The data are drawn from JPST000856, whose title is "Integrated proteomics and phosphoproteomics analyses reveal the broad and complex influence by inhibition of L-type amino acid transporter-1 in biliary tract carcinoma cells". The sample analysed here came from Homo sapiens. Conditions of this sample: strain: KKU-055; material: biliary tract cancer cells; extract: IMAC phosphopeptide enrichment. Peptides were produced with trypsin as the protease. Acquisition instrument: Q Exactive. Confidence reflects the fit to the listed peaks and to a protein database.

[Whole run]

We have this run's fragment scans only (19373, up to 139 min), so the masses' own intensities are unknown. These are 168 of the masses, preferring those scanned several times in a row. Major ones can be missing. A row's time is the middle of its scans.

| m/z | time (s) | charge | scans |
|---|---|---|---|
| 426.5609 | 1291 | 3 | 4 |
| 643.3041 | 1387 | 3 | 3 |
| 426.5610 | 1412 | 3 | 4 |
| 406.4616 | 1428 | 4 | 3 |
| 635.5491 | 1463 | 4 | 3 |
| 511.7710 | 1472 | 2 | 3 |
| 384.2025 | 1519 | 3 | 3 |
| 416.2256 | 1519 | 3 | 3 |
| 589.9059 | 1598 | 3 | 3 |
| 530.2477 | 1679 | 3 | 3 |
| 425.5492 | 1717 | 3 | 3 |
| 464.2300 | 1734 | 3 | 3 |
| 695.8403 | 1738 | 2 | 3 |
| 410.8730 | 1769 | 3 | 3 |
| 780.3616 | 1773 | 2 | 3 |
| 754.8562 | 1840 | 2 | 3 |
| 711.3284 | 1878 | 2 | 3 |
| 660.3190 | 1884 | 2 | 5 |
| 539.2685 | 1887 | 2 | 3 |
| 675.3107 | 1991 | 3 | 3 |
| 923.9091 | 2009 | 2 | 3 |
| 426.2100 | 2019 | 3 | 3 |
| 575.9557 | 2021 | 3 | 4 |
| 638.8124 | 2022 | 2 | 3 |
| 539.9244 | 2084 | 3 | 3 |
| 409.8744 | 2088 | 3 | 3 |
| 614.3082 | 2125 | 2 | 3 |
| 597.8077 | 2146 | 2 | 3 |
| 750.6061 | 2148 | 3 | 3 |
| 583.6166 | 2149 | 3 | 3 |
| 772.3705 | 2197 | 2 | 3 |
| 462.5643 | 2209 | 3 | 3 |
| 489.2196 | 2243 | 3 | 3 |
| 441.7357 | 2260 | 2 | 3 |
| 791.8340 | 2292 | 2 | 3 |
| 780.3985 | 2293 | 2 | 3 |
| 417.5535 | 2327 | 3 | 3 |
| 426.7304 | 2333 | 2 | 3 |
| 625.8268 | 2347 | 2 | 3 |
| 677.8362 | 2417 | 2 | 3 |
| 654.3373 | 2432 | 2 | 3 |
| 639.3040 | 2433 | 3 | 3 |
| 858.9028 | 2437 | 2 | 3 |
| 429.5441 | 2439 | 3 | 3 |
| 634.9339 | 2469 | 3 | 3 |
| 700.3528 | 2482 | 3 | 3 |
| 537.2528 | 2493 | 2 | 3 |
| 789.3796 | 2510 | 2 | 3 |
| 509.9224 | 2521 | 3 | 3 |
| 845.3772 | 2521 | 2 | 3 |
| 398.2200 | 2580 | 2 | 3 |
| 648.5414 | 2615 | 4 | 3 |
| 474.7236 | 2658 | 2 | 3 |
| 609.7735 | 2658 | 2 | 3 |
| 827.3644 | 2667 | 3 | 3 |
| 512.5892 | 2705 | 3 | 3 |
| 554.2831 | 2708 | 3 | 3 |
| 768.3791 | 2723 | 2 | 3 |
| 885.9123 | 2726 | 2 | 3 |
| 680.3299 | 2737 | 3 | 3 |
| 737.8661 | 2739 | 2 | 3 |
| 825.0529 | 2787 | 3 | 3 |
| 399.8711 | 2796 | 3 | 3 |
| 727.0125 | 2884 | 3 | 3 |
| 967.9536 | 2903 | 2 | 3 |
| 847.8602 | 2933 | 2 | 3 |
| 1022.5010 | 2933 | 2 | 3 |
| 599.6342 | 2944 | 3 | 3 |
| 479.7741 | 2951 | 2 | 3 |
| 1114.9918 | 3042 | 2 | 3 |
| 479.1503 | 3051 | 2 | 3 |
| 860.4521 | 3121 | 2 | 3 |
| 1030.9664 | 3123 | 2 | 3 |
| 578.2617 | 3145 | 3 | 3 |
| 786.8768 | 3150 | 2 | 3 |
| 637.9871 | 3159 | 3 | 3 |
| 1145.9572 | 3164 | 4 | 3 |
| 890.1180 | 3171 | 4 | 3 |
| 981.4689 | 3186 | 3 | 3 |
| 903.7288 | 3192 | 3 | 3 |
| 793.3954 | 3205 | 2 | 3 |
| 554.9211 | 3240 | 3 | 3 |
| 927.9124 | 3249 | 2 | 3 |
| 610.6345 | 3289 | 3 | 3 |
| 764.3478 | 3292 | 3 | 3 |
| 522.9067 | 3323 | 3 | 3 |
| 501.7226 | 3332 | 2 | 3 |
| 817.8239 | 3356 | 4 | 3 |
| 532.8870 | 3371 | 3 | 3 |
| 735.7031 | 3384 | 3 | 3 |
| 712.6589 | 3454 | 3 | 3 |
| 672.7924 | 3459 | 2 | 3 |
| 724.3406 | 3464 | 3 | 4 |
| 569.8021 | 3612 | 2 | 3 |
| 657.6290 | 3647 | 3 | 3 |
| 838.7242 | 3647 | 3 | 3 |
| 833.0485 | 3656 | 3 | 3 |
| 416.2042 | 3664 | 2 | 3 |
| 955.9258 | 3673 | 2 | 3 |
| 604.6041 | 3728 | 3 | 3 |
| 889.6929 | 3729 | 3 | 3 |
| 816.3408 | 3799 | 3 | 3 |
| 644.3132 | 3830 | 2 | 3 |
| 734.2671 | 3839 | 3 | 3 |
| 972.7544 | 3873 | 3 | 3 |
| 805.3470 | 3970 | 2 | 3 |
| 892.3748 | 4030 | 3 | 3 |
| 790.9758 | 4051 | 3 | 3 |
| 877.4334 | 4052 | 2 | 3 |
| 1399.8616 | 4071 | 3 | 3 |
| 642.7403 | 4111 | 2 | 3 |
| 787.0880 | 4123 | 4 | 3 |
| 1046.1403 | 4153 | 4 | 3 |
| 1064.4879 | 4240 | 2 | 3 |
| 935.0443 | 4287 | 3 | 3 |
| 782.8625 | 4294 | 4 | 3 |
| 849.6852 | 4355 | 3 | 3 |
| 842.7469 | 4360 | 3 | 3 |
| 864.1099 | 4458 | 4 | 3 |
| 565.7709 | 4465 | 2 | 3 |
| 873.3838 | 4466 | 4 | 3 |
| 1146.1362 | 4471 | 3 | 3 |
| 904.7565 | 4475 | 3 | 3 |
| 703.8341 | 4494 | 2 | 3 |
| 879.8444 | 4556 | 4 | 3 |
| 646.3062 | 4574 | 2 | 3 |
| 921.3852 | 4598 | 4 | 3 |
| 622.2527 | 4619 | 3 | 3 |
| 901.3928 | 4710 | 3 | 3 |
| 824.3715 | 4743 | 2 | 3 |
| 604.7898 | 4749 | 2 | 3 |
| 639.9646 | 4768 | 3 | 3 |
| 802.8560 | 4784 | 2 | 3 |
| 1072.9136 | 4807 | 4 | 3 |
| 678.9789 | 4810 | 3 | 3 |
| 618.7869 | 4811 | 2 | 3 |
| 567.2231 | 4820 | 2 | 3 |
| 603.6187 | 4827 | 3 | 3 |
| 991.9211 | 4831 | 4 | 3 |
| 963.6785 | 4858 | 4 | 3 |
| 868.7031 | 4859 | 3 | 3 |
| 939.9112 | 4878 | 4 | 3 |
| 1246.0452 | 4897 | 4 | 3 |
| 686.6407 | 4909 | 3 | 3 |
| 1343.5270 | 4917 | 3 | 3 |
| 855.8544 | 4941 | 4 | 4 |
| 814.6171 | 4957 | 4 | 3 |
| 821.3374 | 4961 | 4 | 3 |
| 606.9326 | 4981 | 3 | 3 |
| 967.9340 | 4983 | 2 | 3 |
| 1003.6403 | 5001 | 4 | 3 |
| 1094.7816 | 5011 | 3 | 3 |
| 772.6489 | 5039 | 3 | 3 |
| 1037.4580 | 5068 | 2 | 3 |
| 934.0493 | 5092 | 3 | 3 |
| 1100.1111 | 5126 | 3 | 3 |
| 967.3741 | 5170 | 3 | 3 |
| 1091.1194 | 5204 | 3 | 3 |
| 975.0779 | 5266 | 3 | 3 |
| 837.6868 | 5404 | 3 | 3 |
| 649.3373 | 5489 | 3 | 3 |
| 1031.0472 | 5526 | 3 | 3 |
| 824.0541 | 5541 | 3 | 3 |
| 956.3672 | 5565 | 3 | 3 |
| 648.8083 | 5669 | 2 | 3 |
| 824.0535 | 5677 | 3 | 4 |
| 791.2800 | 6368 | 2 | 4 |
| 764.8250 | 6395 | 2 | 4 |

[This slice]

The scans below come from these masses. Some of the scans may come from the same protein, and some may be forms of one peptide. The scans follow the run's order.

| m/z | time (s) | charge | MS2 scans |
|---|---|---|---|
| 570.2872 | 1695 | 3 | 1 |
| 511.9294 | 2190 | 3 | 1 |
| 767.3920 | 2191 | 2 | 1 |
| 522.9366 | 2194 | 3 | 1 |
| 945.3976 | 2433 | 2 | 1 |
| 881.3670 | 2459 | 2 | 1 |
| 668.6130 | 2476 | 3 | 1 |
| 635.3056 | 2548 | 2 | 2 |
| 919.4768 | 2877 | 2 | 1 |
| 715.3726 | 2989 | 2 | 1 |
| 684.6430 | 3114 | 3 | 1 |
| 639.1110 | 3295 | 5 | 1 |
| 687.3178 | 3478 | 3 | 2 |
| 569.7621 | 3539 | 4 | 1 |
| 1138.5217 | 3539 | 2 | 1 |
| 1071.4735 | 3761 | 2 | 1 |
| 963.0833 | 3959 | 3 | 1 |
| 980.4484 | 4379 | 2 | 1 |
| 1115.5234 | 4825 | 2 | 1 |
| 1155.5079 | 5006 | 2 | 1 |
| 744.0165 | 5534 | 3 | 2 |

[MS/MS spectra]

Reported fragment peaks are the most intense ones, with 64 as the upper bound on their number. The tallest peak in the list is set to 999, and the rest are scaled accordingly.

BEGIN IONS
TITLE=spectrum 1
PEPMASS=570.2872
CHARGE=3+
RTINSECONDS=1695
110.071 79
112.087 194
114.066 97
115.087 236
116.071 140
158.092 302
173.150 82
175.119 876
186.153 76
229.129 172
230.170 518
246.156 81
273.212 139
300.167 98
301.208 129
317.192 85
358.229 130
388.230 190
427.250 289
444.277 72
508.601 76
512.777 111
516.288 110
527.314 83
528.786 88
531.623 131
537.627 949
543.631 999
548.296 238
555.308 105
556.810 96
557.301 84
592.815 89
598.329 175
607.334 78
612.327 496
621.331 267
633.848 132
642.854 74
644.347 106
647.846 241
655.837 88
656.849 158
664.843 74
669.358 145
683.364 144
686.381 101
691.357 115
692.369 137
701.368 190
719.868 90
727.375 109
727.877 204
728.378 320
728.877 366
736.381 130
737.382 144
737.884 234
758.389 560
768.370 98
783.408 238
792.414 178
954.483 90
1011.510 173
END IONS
Peak identities: y1 (175.119) | y2 (246.156) | y3 (317.192) | y5 (516.288) | y7 (644.347) | y1-NH3 (158.092) | y2-NH3 (229.129) | y3-NH3 (300.167) | y11-H2O (1011.510) | imm. R-NH3 (112.087)
Proposed peptide: (ac)-ASPEPRRGGDGAAQAAR
Certainty: 90%
Alternative assignments: none in contention

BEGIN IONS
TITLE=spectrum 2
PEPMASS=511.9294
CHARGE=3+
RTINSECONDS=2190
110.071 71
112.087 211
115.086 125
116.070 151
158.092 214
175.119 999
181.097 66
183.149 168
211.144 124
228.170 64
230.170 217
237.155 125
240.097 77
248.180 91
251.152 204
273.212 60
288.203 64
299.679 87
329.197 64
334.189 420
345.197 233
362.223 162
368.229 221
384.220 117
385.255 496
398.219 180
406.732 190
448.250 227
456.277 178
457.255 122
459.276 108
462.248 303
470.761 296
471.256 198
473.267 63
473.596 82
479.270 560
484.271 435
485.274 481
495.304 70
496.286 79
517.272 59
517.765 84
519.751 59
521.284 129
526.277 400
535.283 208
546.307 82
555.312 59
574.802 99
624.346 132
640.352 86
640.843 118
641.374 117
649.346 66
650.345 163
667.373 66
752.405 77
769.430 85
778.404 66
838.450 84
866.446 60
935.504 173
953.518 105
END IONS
Peak identities: y1 (175.119) | y2 (288.203) | y3 (385.255) | y5 (641.374) | y6 (769.430) | b1 (345.197) | b2++ (251.152) | b3++ (299.679) | y1-NH3 (158.092) | y3-NH3 (368.229) | y4-H2O (495.304) | y4-NH3 (496.286) | y5-NH3 (624.346) | y6-NH3 (752.405) | y7-H3PO4 (838.450) | y8-H3PO4 (935.504) | y9-H3PO4++ (546.307) | b2-NH3 (484.271) | b4-H3PO4 (667.373) | b4-H3PO4++ (334.189) | b5-H3PO4++ (398.219) | b6-H3PO4++ (462.248) | b7-H3PO4++ (526.277) | b8-H3PO4++ (574.802) | parent-H3PO4+++ (479.270) | internal PL-CO (183.149) | internal PL (211.144) | imm. R-NH3 (112.087) | whole tag (230.170)
Proposed peptide: (tmt)-DRPS(ph)QQQPLR
Certainty: 99%
Alternative assignments: none in contention

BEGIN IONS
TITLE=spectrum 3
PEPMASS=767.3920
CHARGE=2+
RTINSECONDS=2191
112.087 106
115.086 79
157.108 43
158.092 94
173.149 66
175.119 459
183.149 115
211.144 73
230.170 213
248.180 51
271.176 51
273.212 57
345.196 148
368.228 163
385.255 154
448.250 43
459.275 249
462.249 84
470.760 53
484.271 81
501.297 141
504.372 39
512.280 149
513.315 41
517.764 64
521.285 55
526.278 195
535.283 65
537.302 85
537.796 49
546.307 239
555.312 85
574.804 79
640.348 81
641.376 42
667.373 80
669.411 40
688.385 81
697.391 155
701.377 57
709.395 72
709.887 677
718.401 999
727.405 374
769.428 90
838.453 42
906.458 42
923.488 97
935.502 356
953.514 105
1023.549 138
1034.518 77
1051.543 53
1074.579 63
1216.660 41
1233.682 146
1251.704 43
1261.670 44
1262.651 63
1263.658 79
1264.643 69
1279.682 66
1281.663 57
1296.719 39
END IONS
The same neutral mass as scan 2, at another charge and at about the same time. The peaks in common include scan 2's b1, y1, y3, y5 and y6.
Peak identities: y1 (175.119) | y3 (385.255) | y4 (513.315) | y5 (641.376) | y6 (769.428) | b1 (345.196) | b2 (501.297) | y1-H2O (157.108) | y1-NH3 (158.092) | y2-NH3 (271.176) | y3-NH3 (368.228) | y7-H3PO4 (838.453) | y8-H3PO4 (935.502) | y9-H3PO4++ (546.307) | b2-NH3 (484.271) | b4-H3PO4 (667.373) | b6-H3PO4 (923.488) | b6-H3PO4++ (462.249) | b7-H3PO4 (1051.543) | b7-H3PO4++ (526.278) | b8-H3PO4++ (574.804) | b9-H3PO4 (1261.670) | parent-H3PO4++ (718.401) | internal PL-CO (183.149) | internal PL (211.144) | imm. R-NH3 (112.087) | whole tag (230.170)
Proposed peptide: (tmt)-DRPS(ph)QQQPLR
Certainty: 99%
Alternative assignments: none in contention

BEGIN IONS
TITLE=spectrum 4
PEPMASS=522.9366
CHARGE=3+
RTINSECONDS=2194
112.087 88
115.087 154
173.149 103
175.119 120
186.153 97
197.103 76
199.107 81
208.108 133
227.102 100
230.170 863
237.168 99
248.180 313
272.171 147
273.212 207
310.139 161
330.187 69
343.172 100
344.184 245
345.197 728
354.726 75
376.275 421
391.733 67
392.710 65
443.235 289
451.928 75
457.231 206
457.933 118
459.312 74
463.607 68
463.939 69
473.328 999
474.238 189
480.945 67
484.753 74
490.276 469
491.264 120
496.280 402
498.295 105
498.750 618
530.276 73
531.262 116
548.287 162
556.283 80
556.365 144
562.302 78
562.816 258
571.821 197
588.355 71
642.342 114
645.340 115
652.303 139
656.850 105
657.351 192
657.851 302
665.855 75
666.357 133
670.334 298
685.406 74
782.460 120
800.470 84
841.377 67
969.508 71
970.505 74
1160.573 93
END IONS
Peak identities: nothing assigned
Proposed peptide: not identified

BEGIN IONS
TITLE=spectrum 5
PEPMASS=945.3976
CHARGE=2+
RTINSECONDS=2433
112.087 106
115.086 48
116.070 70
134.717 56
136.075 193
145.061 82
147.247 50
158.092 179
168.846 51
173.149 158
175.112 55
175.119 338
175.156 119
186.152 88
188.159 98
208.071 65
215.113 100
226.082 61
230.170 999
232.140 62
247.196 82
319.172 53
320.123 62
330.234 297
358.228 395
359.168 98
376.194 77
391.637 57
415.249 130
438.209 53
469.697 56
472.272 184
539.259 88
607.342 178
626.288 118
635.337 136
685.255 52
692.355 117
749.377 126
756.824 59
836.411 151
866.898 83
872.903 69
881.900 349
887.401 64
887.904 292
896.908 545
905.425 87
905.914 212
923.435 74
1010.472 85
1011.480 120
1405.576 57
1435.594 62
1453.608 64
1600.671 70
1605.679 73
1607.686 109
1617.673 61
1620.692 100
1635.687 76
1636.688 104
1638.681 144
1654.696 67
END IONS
Peak identities: y1 (175.119) | y2 (232.140) | y3 (319.172) | y4 (376.194) | y5 (539.259) | y6 (626.288) | b1 (358.228) | b2 (415.249) | b3 (472.272) | b4 (635.337) | b5 (692.355) | b6 (749.377) | b7 (836.411) | b8 (923.435) | b9 (1010.472) | y1-NH3 (158.092) | y2-NH3 (215.113) | y4-NH3 (359.168) | b8-H2O (905.425) | a1 (330.234) | a4 (607.342) | imm. R-NH3 (112.087) | imm. Y (136.075) | whole tag (230.170)
Proposed peptide: (tmt)-QGGYGGSSSSS(ph)SYGSGR
Certainty: 50%
Alternative assignments: (tmt)-QGGYGGSSSS(ph)SSYGSGR 40%

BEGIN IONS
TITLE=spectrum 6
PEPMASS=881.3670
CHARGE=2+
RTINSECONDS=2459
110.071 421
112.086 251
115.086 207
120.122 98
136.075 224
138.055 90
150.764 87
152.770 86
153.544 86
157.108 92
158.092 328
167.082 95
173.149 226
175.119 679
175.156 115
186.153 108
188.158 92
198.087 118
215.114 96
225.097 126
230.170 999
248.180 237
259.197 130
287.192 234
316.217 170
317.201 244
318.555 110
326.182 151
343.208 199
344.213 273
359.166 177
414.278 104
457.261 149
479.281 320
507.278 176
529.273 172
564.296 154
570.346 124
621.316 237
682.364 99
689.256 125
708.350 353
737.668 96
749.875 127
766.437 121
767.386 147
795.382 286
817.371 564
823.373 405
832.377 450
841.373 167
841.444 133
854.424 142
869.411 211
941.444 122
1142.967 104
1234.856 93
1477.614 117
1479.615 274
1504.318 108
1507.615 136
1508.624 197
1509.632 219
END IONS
Peak identities: y1 (175.119) | b1 (287.192) | b2 (344.213) | b3 (507.278) | b4 (564.296) | b5 (621.316) | b6 (708.350) | b7 (795.382) | y1-H2O (157.108) | y1-NH3 (158.092) | y2-NH3 (215.114) | y4-NH3 (359.166) | a1 (259.197) | a2 (316.217) | a3 (479.281) | a7 (767.386) | parent-H3PO4++ (832.377) | imm. R-NH3 (112.086) | imm. Y (136.075) | whole tag (230.170)
Proposed peptide: (tmt)-GGYGGSSSS(ph)SSYGSGR
Certainty: 30%
Alternative assignments: (tmt)-GGYGGSSS(ph)SSSYGSGR 25%; (tmt)-GGYGGSSSSS(ph)SYGSGR 20%; (tmt)-GGYGGSSSSSS(ph)YGSGR 10%

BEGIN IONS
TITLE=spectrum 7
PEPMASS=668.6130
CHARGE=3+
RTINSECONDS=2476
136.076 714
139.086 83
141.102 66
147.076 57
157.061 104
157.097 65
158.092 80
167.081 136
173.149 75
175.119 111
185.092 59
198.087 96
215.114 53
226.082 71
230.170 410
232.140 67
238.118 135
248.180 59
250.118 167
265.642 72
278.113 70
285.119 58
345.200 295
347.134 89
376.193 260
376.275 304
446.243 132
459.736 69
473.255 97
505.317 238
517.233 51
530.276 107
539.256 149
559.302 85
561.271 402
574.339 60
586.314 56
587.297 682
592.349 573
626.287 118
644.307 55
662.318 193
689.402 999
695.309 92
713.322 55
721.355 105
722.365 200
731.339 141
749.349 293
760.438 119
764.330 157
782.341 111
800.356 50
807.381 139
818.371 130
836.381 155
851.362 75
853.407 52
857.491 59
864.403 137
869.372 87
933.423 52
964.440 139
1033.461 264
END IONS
Peak identities: y1 (175.119) | y2 (232.140) | y4 (376.193) | y5 (539.256) | y6 (626.287) | y7 (713.322) | y8 (800.356) | b4 (586.314) | y1-NH3 (158.092) | y2-NH3 (215.114) | y7-H2O (695.309) | y8-H2O (782.341) | y9-H3PO4 (869.372) | b8-NH3 (933.423) | imm. Y (136.076) | whole tag (230.170)
Proposed peptide: (tmt)-NQGGYGGSSS(ph)SSSYGSGR
Certainty: 40%
Alternative assignments: (tmt)-NQGGY(ph)GGSSSSSSYGSGR 30%; (tmt)-NQGGYGGSS(ph)SSSSYGSGR 10%; (tmt)-NQGGYGGSSSS(ph)SSYGSGR 10%

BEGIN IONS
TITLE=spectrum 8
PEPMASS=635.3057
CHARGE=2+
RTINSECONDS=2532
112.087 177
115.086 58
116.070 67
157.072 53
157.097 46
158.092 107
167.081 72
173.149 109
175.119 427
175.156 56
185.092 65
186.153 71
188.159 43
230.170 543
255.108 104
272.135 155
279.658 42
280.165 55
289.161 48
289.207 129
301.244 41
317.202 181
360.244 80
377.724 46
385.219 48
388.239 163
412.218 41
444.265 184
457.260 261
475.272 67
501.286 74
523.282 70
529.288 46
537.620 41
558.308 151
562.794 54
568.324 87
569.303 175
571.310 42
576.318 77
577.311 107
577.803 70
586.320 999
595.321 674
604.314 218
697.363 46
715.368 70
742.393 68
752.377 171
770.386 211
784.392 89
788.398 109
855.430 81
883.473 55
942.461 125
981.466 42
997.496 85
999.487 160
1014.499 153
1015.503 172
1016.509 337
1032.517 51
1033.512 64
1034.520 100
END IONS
Peak identities: y1 (175.119) | y2 (289.161) | b1 (317.202) | b2 (388.239) | b3 (475.272) | b4 (604.314) | y1-NH3 (158.092) | y2-NH3 (272.135) | y3-NH3 (385.219) | y5-H3PO4 (568.324) | y6-H3PO4 (697.363) | y7-H3PO4 (784.392) | y8-H3PO4 (855.430) | b3-H2O (457.260) | b6-H3PO4 (770.386) | b7-H3PO4 (883.473) | a1 (289.207) | a2 (360.244) | a4 (576.318) | parent-H3PO4++ (586.320) | imm. R-NH3 (112.087) | whole tag (230.170)
Proposed peptide: (tmt)-SASEPS(ph)LNR
Certainty: 50%
Alternative assignments: (tmt)-SAS(ph)EPSLNR 45%

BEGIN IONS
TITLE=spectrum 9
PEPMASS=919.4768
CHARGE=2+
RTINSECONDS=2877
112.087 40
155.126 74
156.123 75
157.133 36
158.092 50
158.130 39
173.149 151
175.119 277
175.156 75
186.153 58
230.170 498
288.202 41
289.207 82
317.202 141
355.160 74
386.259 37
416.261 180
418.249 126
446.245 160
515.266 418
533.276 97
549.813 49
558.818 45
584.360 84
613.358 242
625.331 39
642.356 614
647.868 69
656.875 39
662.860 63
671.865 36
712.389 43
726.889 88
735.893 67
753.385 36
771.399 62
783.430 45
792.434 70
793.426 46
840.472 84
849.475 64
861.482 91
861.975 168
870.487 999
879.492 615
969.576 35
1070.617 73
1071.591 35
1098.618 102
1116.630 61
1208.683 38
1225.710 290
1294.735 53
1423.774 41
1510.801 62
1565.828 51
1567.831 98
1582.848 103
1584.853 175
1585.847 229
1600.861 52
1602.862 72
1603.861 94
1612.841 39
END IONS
Peak identities: y1 (175.119) | y2 (288.202) | y3 (416.261) | y5 (642.356) | y6 (771.399) | y8 (1225.710) | y8++ (613.358) | b1 (317.202) | b2 (446.245) | y1-NH3 (158.092) | y5-NH3 (625.331) | y6-H2O (753.385) | y8-NH3 (1208.683) | y9-H3PO4 (1294.735) | y9-H3PO4++ (647.868) | y10-H3PO4 (1423.774) | y10-H3PO4++ (712.389) | b3-H3PO4 (515.266) | b5-H3PO4 (969.576) | b6-H3PO4 (1098.618) | b6-H3PO4++ (549.813) | b8-H3PO4++ (662.860) | b9-H3PO4++ (726.889) | b10-H3PO4++ (783.430) | a1 (289.207) | a2 (418.249) | parent-H3PO4++ (870.487) | internal PEQ (355.160) | internal PK(tmt)E (584.360) | imm. R-NH3 (112.087) | whole tag (230.170)
Proposed peptide: (tmt)-SES(ph)PK(tmt)EPEQLR
Certainty: 99%
Alternative assignments: none in contention

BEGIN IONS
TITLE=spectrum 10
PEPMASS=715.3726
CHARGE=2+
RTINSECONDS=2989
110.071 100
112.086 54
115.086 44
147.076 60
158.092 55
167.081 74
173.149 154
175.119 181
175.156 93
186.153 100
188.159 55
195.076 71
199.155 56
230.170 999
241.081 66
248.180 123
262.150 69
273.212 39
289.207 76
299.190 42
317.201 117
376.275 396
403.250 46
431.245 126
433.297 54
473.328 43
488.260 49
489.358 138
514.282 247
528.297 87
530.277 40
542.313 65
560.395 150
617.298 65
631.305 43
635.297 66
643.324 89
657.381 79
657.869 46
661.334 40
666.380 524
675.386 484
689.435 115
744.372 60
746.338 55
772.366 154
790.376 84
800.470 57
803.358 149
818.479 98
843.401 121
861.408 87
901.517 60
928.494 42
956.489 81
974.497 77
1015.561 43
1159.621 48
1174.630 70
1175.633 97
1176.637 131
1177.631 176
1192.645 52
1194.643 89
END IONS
Peak identities: y1 (376.275) | y2 (489.358) | y3 (560.395) | y4 (689.435) | y5 (818.479) | b1 (317.201) | b2 (431.245) | y5-H2O (800.470) | y6-H3PO4 (901.517) | y7-H3PO4 (1015.561) | b3-H3PO4 (514.282) | b4-H3PO4 (643.324) | b5-H3PO4 (772.366) | b6-H3PO4 (843.401) | b7-H3PO4 (956.489) | a1 (289.207) | a2 (403.250) | parent-H3PO4++ (666.380) | whole tag (230.170)
Proposed peptide: (tmt)-SNT(ph)EEALK(tmt)
Certainty: 99%
Alternative assignments: none in contention

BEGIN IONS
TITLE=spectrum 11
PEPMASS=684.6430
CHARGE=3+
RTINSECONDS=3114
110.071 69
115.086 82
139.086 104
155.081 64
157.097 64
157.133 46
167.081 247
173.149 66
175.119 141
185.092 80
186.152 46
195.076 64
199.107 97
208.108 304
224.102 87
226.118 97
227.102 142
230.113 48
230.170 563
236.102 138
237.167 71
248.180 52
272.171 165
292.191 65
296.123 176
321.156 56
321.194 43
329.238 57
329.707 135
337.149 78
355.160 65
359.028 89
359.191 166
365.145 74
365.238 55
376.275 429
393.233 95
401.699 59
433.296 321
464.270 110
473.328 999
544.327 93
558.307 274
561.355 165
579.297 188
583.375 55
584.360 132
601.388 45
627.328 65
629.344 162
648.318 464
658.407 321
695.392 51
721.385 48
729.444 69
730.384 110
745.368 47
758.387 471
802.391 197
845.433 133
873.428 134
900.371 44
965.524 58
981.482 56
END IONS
Peak identities: y1 (376.275) | y2 (473.328) | y2++ (237.167) | y3 (601.388) | b1 (393.233) | b2 (464.270) | b3 (579.297) | b6 (900.371) | y3-H2O (583.375) | y3-NH3 (584.360) | b4-H3PO4 (648.318) | b5-H3PO4 (745.368) | b6-H3PO4 (802.391) | b7-H3PO4 (873.428) | a1 (365.238) | internal PGA (226.118) | internal PEQ-H2O (337.149) | internal PEQ (355.160) | whole tag (230.170)
Proposed peptide: (tmt)-YADS(ph)PGASS(ph)PEQPK(tmt)
Certainty: 85%
Alternative assignments: (tmt)-YADS(ph)PGAS(ph)SPEQPK(tmt) 10%

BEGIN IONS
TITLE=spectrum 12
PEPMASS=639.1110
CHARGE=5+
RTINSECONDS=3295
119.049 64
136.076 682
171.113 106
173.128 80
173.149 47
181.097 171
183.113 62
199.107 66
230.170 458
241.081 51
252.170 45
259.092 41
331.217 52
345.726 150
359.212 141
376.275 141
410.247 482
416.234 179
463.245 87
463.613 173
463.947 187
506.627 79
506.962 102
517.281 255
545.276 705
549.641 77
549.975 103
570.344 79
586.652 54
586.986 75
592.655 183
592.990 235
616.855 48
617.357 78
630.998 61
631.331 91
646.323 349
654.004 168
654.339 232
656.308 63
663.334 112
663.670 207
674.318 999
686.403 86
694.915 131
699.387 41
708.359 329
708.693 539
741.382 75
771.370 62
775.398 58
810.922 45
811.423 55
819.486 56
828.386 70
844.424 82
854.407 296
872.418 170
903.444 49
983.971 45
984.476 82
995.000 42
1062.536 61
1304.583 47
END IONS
Peak identities: y1 (376.275) | y4++ (345.726) | y5 (819.486) | y5++ (410.247) | y8++ (694.915) | y8+++ (463.613) | y9+++ (506.627) | y10+++ (549.641) | y11+++ (592.655) | y12+++ (630.998) | b1 (359.212) | b2 (416.234) | b3 (545.276) | b4 (674.318) | b5 (771.370) | b6 (872.418) | y8-NH3++ (686.403) | b4-H2O (656.308) | b6-H2O (854.407) | a1 (331.217) | a3 (517.281) | a4 (646.323) | a6 (844.424) | internal PT-CO (171.113) | internal PT-H2O (181.097) | internal PT (199.107) | internal EE-H2O (241.081) | internal EE (259.092) | internal PK(tmt)D (570.344) | internal EPK(tmt)D (699.387) | imm. Y (136.076) | whole tag (230.170) | y8+++ isotope (463.947) | y9+++ isotope (506.962) | y10+++ isotope (549.975) | y11+++ isotope (592.990) | y12+++ isotope (631.331)
Proposed peptide: (tmt)-EGEEPTVYS(ph)DEEEPK(tmt)DESARK(tmt)
Certainty: 80%
Alternative assignments: (tmt)-EGEEPTVY(ph)SDEEEPK(tmt)DESARK(tmt) 15%

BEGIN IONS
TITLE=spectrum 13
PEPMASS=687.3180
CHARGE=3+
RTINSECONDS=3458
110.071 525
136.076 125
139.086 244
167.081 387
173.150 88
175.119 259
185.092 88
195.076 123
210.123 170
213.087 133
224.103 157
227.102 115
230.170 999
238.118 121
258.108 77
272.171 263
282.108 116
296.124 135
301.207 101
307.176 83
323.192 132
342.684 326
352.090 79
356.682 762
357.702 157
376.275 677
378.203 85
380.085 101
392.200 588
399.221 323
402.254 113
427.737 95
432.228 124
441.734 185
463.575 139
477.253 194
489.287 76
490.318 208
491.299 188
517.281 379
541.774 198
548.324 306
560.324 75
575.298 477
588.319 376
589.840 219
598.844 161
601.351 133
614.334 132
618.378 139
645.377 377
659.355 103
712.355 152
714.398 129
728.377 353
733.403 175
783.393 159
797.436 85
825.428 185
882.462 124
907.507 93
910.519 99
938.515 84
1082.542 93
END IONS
Peak identities: y1 (376.275) | y2 (491.299) | y3 (548.324) | y4 (645.377) | y4++ (323.192) | b1 (301.207) | b3 (517.281) | b4 (588.319) | b5 (659.355) | y5-H3PO4 (714.398) | y5-H3PO4++ (357.702) | b6-H3PO4 (728.377) | b7-H3PO4 (825.428) | b8-H3PO4 (938.515) | a3 (489.287) | a4 (560.324) | internal PDS(ph) (380.085) | whole tag (230.170)
Proposed peptide: (tmt)-ASEAAS(ph)PLPDS(ph)PGDK(tmt)
Certainty: 99%
Alternative assignments: none in contention

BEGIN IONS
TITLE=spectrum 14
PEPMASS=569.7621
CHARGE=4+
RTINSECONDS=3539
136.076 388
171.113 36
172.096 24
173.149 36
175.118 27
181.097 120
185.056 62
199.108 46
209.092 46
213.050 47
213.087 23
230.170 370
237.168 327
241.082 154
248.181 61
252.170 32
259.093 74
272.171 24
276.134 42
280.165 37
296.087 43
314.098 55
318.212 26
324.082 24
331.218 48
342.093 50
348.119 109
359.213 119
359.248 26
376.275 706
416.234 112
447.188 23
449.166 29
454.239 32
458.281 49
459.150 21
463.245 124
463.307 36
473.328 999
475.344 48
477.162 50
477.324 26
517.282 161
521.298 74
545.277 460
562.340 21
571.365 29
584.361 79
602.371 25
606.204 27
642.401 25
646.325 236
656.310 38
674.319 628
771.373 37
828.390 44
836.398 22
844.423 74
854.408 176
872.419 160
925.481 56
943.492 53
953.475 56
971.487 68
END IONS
Peak identities: y1 (376.275) | y2 (473.328) | y2++ (237.168) | y3 (602.371) | b1 (359.213) | b2 (416.234) | b3 (545.277) | b4 (674.319) | b5 (771.373) | b6 (872.419) | b7 (971.487) | y1-NH3 (359.248) | y3-H2O (584.361) | b4-H2O (656.310) | b6-H2O (854.408) | b7-H2O (953.475) | a1 (331.218) | a3 (517.282) | a4 (646.325) | a6 (844.423) | a7 (943.492) | internal PT-CO (171.113) | internal PT-H2O (181.097) | internal PT (199.108) | internal EE-H2O (241.082) | internal EE (259.093) | imm. Y (136.076) | whole tag (230.170)
Proposed peptide: (tmt)-EGEEPTVYS(ph)DEEEPK(tmt)
Certainty: 75%
Alternative assignments: (tmt)-EGEEPTVY(ph)SDEEEPK(tmt) 25%

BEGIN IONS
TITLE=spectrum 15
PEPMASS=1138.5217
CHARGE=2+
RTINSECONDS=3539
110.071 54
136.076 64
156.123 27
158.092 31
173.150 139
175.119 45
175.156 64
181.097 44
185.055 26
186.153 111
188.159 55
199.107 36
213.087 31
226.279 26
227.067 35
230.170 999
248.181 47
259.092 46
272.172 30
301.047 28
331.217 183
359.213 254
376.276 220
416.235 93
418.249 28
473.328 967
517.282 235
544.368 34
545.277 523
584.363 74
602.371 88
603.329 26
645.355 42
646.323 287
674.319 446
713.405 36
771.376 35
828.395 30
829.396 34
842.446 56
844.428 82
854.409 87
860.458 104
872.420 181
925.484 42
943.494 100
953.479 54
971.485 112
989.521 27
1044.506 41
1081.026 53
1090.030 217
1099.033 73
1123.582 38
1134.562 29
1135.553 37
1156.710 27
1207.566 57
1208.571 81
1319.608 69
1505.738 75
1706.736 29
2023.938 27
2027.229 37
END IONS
Peak identities: y1 (376.276) | y2 (473.328) | y3 (602.371) | y5 (860.458) | b1 (359.213) | b2 (416.235) | b3 (545.277) | b4 (674.319) | b5 (771.376) | b6 (872.420) | b7 (971.485) | b8 (1134.562) | y3-H2O (584.363) | y4-H2O (713.405) | y5-H2O (842.446) | y7-H3PO4 (1044.506) | y8-H3PO4 (1207.566) | b6-H2O (854.409) | b7-H2O (953.479) | a1 (331.217) | a3 (517.282) | a4 (646.323) | a6 (844.428) | a7 (943.494) | internal PT-H2O (181.097) | internal PT (199.107) | internal EE (259.092) | imm. Y (136.076) | whole tag (230.170) | y8-H3PO4 isotope (1208.571)
Proposed peptide: (tmt)-EGEEPTVYS(ph)DEEEPK(tmt)
Certainty: 99%
Alternative assignments: none in contention

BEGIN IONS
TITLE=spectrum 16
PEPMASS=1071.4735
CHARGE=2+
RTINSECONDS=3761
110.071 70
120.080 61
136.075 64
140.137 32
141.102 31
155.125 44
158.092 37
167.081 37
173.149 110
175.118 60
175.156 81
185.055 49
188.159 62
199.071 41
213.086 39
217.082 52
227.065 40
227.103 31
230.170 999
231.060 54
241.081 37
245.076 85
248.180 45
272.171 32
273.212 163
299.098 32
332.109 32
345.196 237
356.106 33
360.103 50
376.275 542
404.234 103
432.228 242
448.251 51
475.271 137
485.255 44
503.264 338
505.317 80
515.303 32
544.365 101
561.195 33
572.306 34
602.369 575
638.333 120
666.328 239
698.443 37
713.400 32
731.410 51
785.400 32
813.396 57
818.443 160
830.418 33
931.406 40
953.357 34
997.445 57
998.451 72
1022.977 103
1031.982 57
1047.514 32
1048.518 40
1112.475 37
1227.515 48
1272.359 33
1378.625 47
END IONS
Peak identities: y1 (376.275) | y2 (505.317) | y3 (602.369) | y4 (731.410) | y5 (818.443) | y7 (1047.514) | b1 (345.196) | b2 (432.228) | b3 (503.264) | b4 (666.328) | b5 (813.396) | y4-H2O (713.400) | y10-H3PO4 (1378.625) | b3-H2O (485.255) | b7-H3PO4 (997.445) | a2 (404.234) | a3 (475.271) | a4 (638.333) | a5 (785.400) | internal SE-H2O (199.071) | internal SE (217.082) | internal EP (227.103) | internal DSE (332.109) | imm. F (120.080) | imm. Y (136.075) | whole tag (230.170) | y7 isotope (1048.518)
Proposed peptide: (tmt)-DSAYFS(ph)DNDSEPEK(tmt)
Certainty: 99%
Alternative assignments: none in contention

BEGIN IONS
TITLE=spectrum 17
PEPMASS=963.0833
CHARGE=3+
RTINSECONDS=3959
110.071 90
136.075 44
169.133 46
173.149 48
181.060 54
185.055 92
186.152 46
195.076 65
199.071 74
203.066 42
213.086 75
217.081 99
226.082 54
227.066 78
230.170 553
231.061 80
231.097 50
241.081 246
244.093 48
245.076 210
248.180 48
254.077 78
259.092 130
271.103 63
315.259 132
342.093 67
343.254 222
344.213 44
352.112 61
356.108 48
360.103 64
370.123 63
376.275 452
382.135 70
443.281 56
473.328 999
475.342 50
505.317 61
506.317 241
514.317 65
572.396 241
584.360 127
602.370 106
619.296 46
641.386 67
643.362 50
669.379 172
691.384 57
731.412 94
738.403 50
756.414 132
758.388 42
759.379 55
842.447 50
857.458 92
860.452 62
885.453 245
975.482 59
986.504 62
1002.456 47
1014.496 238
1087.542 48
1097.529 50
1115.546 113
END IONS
Peak identities: y1 (376.275) | y2 (473.328) | y3 (602.370) | y4 (731.412) | y5 (860.452) | y6 (975.482) | b1 (343.254) | b2 (506.317) | b3 (669.379) | b4 (756.414) | b5 (885.453) | b6 (1014.496) | b7 (1115.546) | y3-H2O (584.360) | y5-H2O (842.447) | b4-H2O (738.403) | b7-H2O (1097.529) | a1 (315.259) | a3 (641.386) | a5 (857.458) | a6 (986.504) | a7 (1087.542) | internal SE-H2O (199.071) | internal ET-H2O (213.086) | internal SE (217.081) | internal ED-H2O (227.066) | internal ET (231.097) | internal EE-H2O (241.081) | internal DQ (244.093) | internal ED (245.076) | internal EE (259.092) | imm. Y (136.075) | whole tag (230.170)
Proposed peptide: (tmt)-IYYSEETSS(ph)DQGNEDEEEPK(tmt)
Certainty: 55%
Alternative assignments: (tmt)-IYYSEETS(ph)SDQGNEDEEEPK(tmt) 40%

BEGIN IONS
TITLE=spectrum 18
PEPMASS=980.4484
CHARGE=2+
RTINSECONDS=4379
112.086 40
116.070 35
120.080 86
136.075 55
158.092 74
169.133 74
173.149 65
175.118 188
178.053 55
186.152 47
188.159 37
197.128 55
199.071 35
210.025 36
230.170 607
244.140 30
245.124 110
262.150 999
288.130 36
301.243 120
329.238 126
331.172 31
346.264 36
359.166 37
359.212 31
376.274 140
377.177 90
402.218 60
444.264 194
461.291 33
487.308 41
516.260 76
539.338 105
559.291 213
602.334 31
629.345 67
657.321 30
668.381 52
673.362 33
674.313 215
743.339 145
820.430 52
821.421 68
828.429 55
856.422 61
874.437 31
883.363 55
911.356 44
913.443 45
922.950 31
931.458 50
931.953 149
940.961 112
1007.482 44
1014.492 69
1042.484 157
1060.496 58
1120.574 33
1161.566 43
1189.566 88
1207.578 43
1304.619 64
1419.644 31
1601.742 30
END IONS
Peak identities: y1 (175.118) | y2 (262.150) | y6 (673.362) | y7 (820.430) | b1 (329.238) | b2 (444.264) | b3 (559.291) | b4 (674.313) | y1-NH3 (158.092) | y2-H2O (244.140) | y2-NH3 (245.124) | y3-NH3 (359.166) | b5-H3PO4 (743.339) | b6-H3PO4 (856.422) | b7-H3PO4 (913.443) | b8-H3PO4 (1042.484) | a1 (301.243) | parent-H3PO4++ (931.458) | internal PV-CO (169.133) | internal PV (197.128) | imm. R-NH3 (112.086) | imm. F (120.080) | whole tag (230.170)
Proposed peptide: (tmt)-VDDDS(ph)LGEFPVTNSR
Certainty: 99%
Alternative assignments: none in contention

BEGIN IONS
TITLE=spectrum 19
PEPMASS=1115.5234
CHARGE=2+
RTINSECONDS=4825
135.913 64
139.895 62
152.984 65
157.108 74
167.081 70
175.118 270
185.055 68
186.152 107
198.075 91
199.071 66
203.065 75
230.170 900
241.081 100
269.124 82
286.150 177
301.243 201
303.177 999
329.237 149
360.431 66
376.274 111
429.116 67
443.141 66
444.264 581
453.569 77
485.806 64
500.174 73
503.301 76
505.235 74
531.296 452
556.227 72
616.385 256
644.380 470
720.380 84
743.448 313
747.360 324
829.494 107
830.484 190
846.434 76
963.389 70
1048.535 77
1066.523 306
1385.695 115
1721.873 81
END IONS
Peak identities: y1 (175.118) | y2 (303.177) | y4 (505.235) | y6 (747.360) | b1 (329.237) | b2 (444.264) | b3 (531.296) | b4 (644.380) | b5 (743.448) | b6 (830.484) | y1-H2O (157.108) | y2-NH3 (286.150) | b11-H3PO4 (1385.695) | a1 (301.243) | a3 (503.301) | a4 (616.385) | parent-H3PO4++ (1066.523) | internal DS-H2O (185.055) | internal DS (203.065) | whole tag (230.170)
Proposed peptide: (tmt)-VDSLVSLS(ph)EEDLESDQR
Certainty: 95%
Alternative assignments: none in contention

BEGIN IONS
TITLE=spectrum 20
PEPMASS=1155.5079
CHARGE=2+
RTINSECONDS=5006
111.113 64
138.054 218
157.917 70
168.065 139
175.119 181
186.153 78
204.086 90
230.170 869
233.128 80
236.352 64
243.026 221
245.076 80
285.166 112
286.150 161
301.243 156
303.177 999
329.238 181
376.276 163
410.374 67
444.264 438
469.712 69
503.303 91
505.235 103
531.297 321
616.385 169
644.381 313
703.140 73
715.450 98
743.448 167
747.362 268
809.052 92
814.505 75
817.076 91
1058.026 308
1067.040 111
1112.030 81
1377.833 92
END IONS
Relative to scan 19, the neutral mass is about 79.97 Da heavier. Shared peaks include that scan's b2, b3, b4, b5, y1, y2, y4 and y6.
Peak identities: y1 (175.119) | y2 (303.177) | y4 (505.235) | y6 (747.362) | b1 (329.238) | b2 (444.264) | b3 (531.297) | b4 (644.381) | b5 (743.448) | y2-H2O (285.166) | y2-NH3 (286.150) | a1 (301.243) | a3 (503.303) | a4 (616.385) | a5 (715.450) | internal ED (245.076) | whole tag (230.170)
Proposed peptide: (tmt)-VDSLVS(ph)LS(ph)EEDLESDQR
Certainty: 99%
Alternative assignments: none in contention

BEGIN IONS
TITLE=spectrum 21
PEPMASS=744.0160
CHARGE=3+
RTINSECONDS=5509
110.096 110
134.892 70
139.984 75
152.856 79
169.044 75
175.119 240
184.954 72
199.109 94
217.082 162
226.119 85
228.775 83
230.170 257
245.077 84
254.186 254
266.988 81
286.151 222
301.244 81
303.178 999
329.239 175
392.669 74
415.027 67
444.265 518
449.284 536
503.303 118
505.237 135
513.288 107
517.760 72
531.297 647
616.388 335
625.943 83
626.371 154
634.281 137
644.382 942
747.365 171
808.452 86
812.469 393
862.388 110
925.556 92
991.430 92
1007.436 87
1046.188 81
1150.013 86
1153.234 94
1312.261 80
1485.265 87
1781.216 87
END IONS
Same neutral mass as scan 19, at another charge, but 11 min later. A modification may sit on another residue here, which would move the fragments between the two sites. The peaks in common include that scan's b1, b2, b3, b4, y1, y2, y4 and y6.
Peak identities: y1 (175.119) | y2 (303.178) | y4 (505.237) | y5 (634.281) | y6 (747.365) | y7 (862.388) | y8 (991.430) | b1 (329.239) | b2 (444.265) | b3 (531.297) | b4 (644.382) | y2-NH3 (286.151) | b3-H2O (513.288) | b4-H2O (626.371) | b6-H3PO4 (812.469) | b7-H3PO4 (925.556) | a1 (301.244) | a3 (503.303) | a4 (616.388) | internal SE (217.082) | internal ED (245.077) | whole tag (230.170)
Proposed peptide: (tmt)-VDSLVS(ph)LSEEDLESDQR
Certainty: 85%
Alternative assignments: (tmt)-VDSLVSLS(ph)EEDLESDQR 10%

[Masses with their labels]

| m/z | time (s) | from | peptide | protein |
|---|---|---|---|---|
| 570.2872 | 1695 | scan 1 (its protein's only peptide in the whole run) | (ac)-ASPEPRRGGDGAAQAAR | SYNC (rests on one peptide) |
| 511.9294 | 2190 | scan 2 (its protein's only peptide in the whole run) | (tmt)-DRPS(ph)QQQPLR | CSNK1G1 (rests on one peptide) |
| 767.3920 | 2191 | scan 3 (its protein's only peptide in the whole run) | (tmt)-DRPS(ph)QQQPLR | CSNK1G1 (rests on one peptide) |
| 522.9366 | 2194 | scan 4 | no label | - |
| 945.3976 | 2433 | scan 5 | (tmt)-QGGYGGSSSSS(ph)SYGSGR (site uncertain) | HNRNPA1 (or a close relative) |
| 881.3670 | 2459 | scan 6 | (tmt)-GGYGGSSSS(ph)SSYGSGR (site uncertain) | HNRNPA1 (or a close relative) |
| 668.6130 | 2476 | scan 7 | (tmt)-NQGGYGGSSS(ph)SSSYGSGR (site uncertain) | HNRNPA1 (or a close relative) |
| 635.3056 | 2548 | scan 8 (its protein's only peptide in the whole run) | (tmt)-SASEPS(ph)LNR (site uncertain) | BRAF (rests on one peptide) |
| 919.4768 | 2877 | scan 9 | (tmt)-SES(ph)PK(tmt)EPEQLR | HNRNPA1 (or a close relative) |
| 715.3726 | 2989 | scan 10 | (tmt)-SNT(ph)EEALK(tmt) | AKAP13 |
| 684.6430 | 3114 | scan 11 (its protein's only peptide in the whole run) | (tmt)-YADS(ph)PGASS(ph)PEQPK(tmt) (site uncertain) | ELF1 (rests on one peptide) |
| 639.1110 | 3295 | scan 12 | (tmt)-EGEEPTVYS(ph)DEEEPK(tmt)DESARK(tmt) (site uncertain) | PGRMC1 |
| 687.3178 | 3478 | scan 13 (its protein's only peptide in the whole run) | (tmt)-ASEAAS(ph)PLPDS(ph)PGDK(tmt) | TNS3 (rests on one peptide) |
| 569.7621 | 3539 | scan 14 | (tmt)-EGEEPTVYS(ph)DEEEPK(tmt) (site uncertain) | PGRMC1 |
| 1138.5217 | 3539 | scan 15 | (tmt)-EGEEPTVYS(ph)DEEEPK(tmt) | PGRMC1 |
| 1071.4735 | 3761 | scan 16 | (tmt)-DSAYFS(ph)DNDSEPEK(tmt) | LMTK2 |
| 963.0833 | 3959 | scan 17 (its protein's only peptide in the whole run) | (tmt)-IYYSEETSS(ph)DQGNEDEEEPK(tmt) (site uncertain) | PLCG1 (rests on one peptide) |
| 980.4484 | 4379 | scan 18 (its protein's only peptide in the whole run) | (tmt)-VDDDS(ph)LGEFPVTNSR | DPF2 (rests on one peptide) |
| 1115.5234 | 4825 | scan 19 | (tmt)-VDSLVSLS(ph)EEDLESDQR | AKAP13 |
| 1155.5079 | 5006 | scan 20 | (tmt)-VDSLVS(ph)LS(ph)EEDLESDQR | AKAP13 |
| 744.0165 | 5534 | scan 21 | (tmt)-VDSLVS(ph)LSEEDLESDQR (site uncertain) | AKAP13 |

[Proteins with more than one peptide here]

- Scans 5, 6, 7 and 9: 4 peptides of Heterogeneous nuclear ribonucleoprotein A1 (HNRNPA1, P09651). These scans cover residues 4-14 and 353-370 of its 372 residues. Each could also come from a close relative.
- Scans 10, 19, 20 and 21: 2 peptides of A-kinase anchor protein 13 (AKAP13, Q12802). These scans cover residues 1640-1656 and 2409-2416 of its 2813 residues.
- Scans 12, 14 and 15: 2 peptides of Membrane-associated progesterone receptor component 1 (PGRMC1, O00264). These scans cover residues 173-193 of its 195 residues.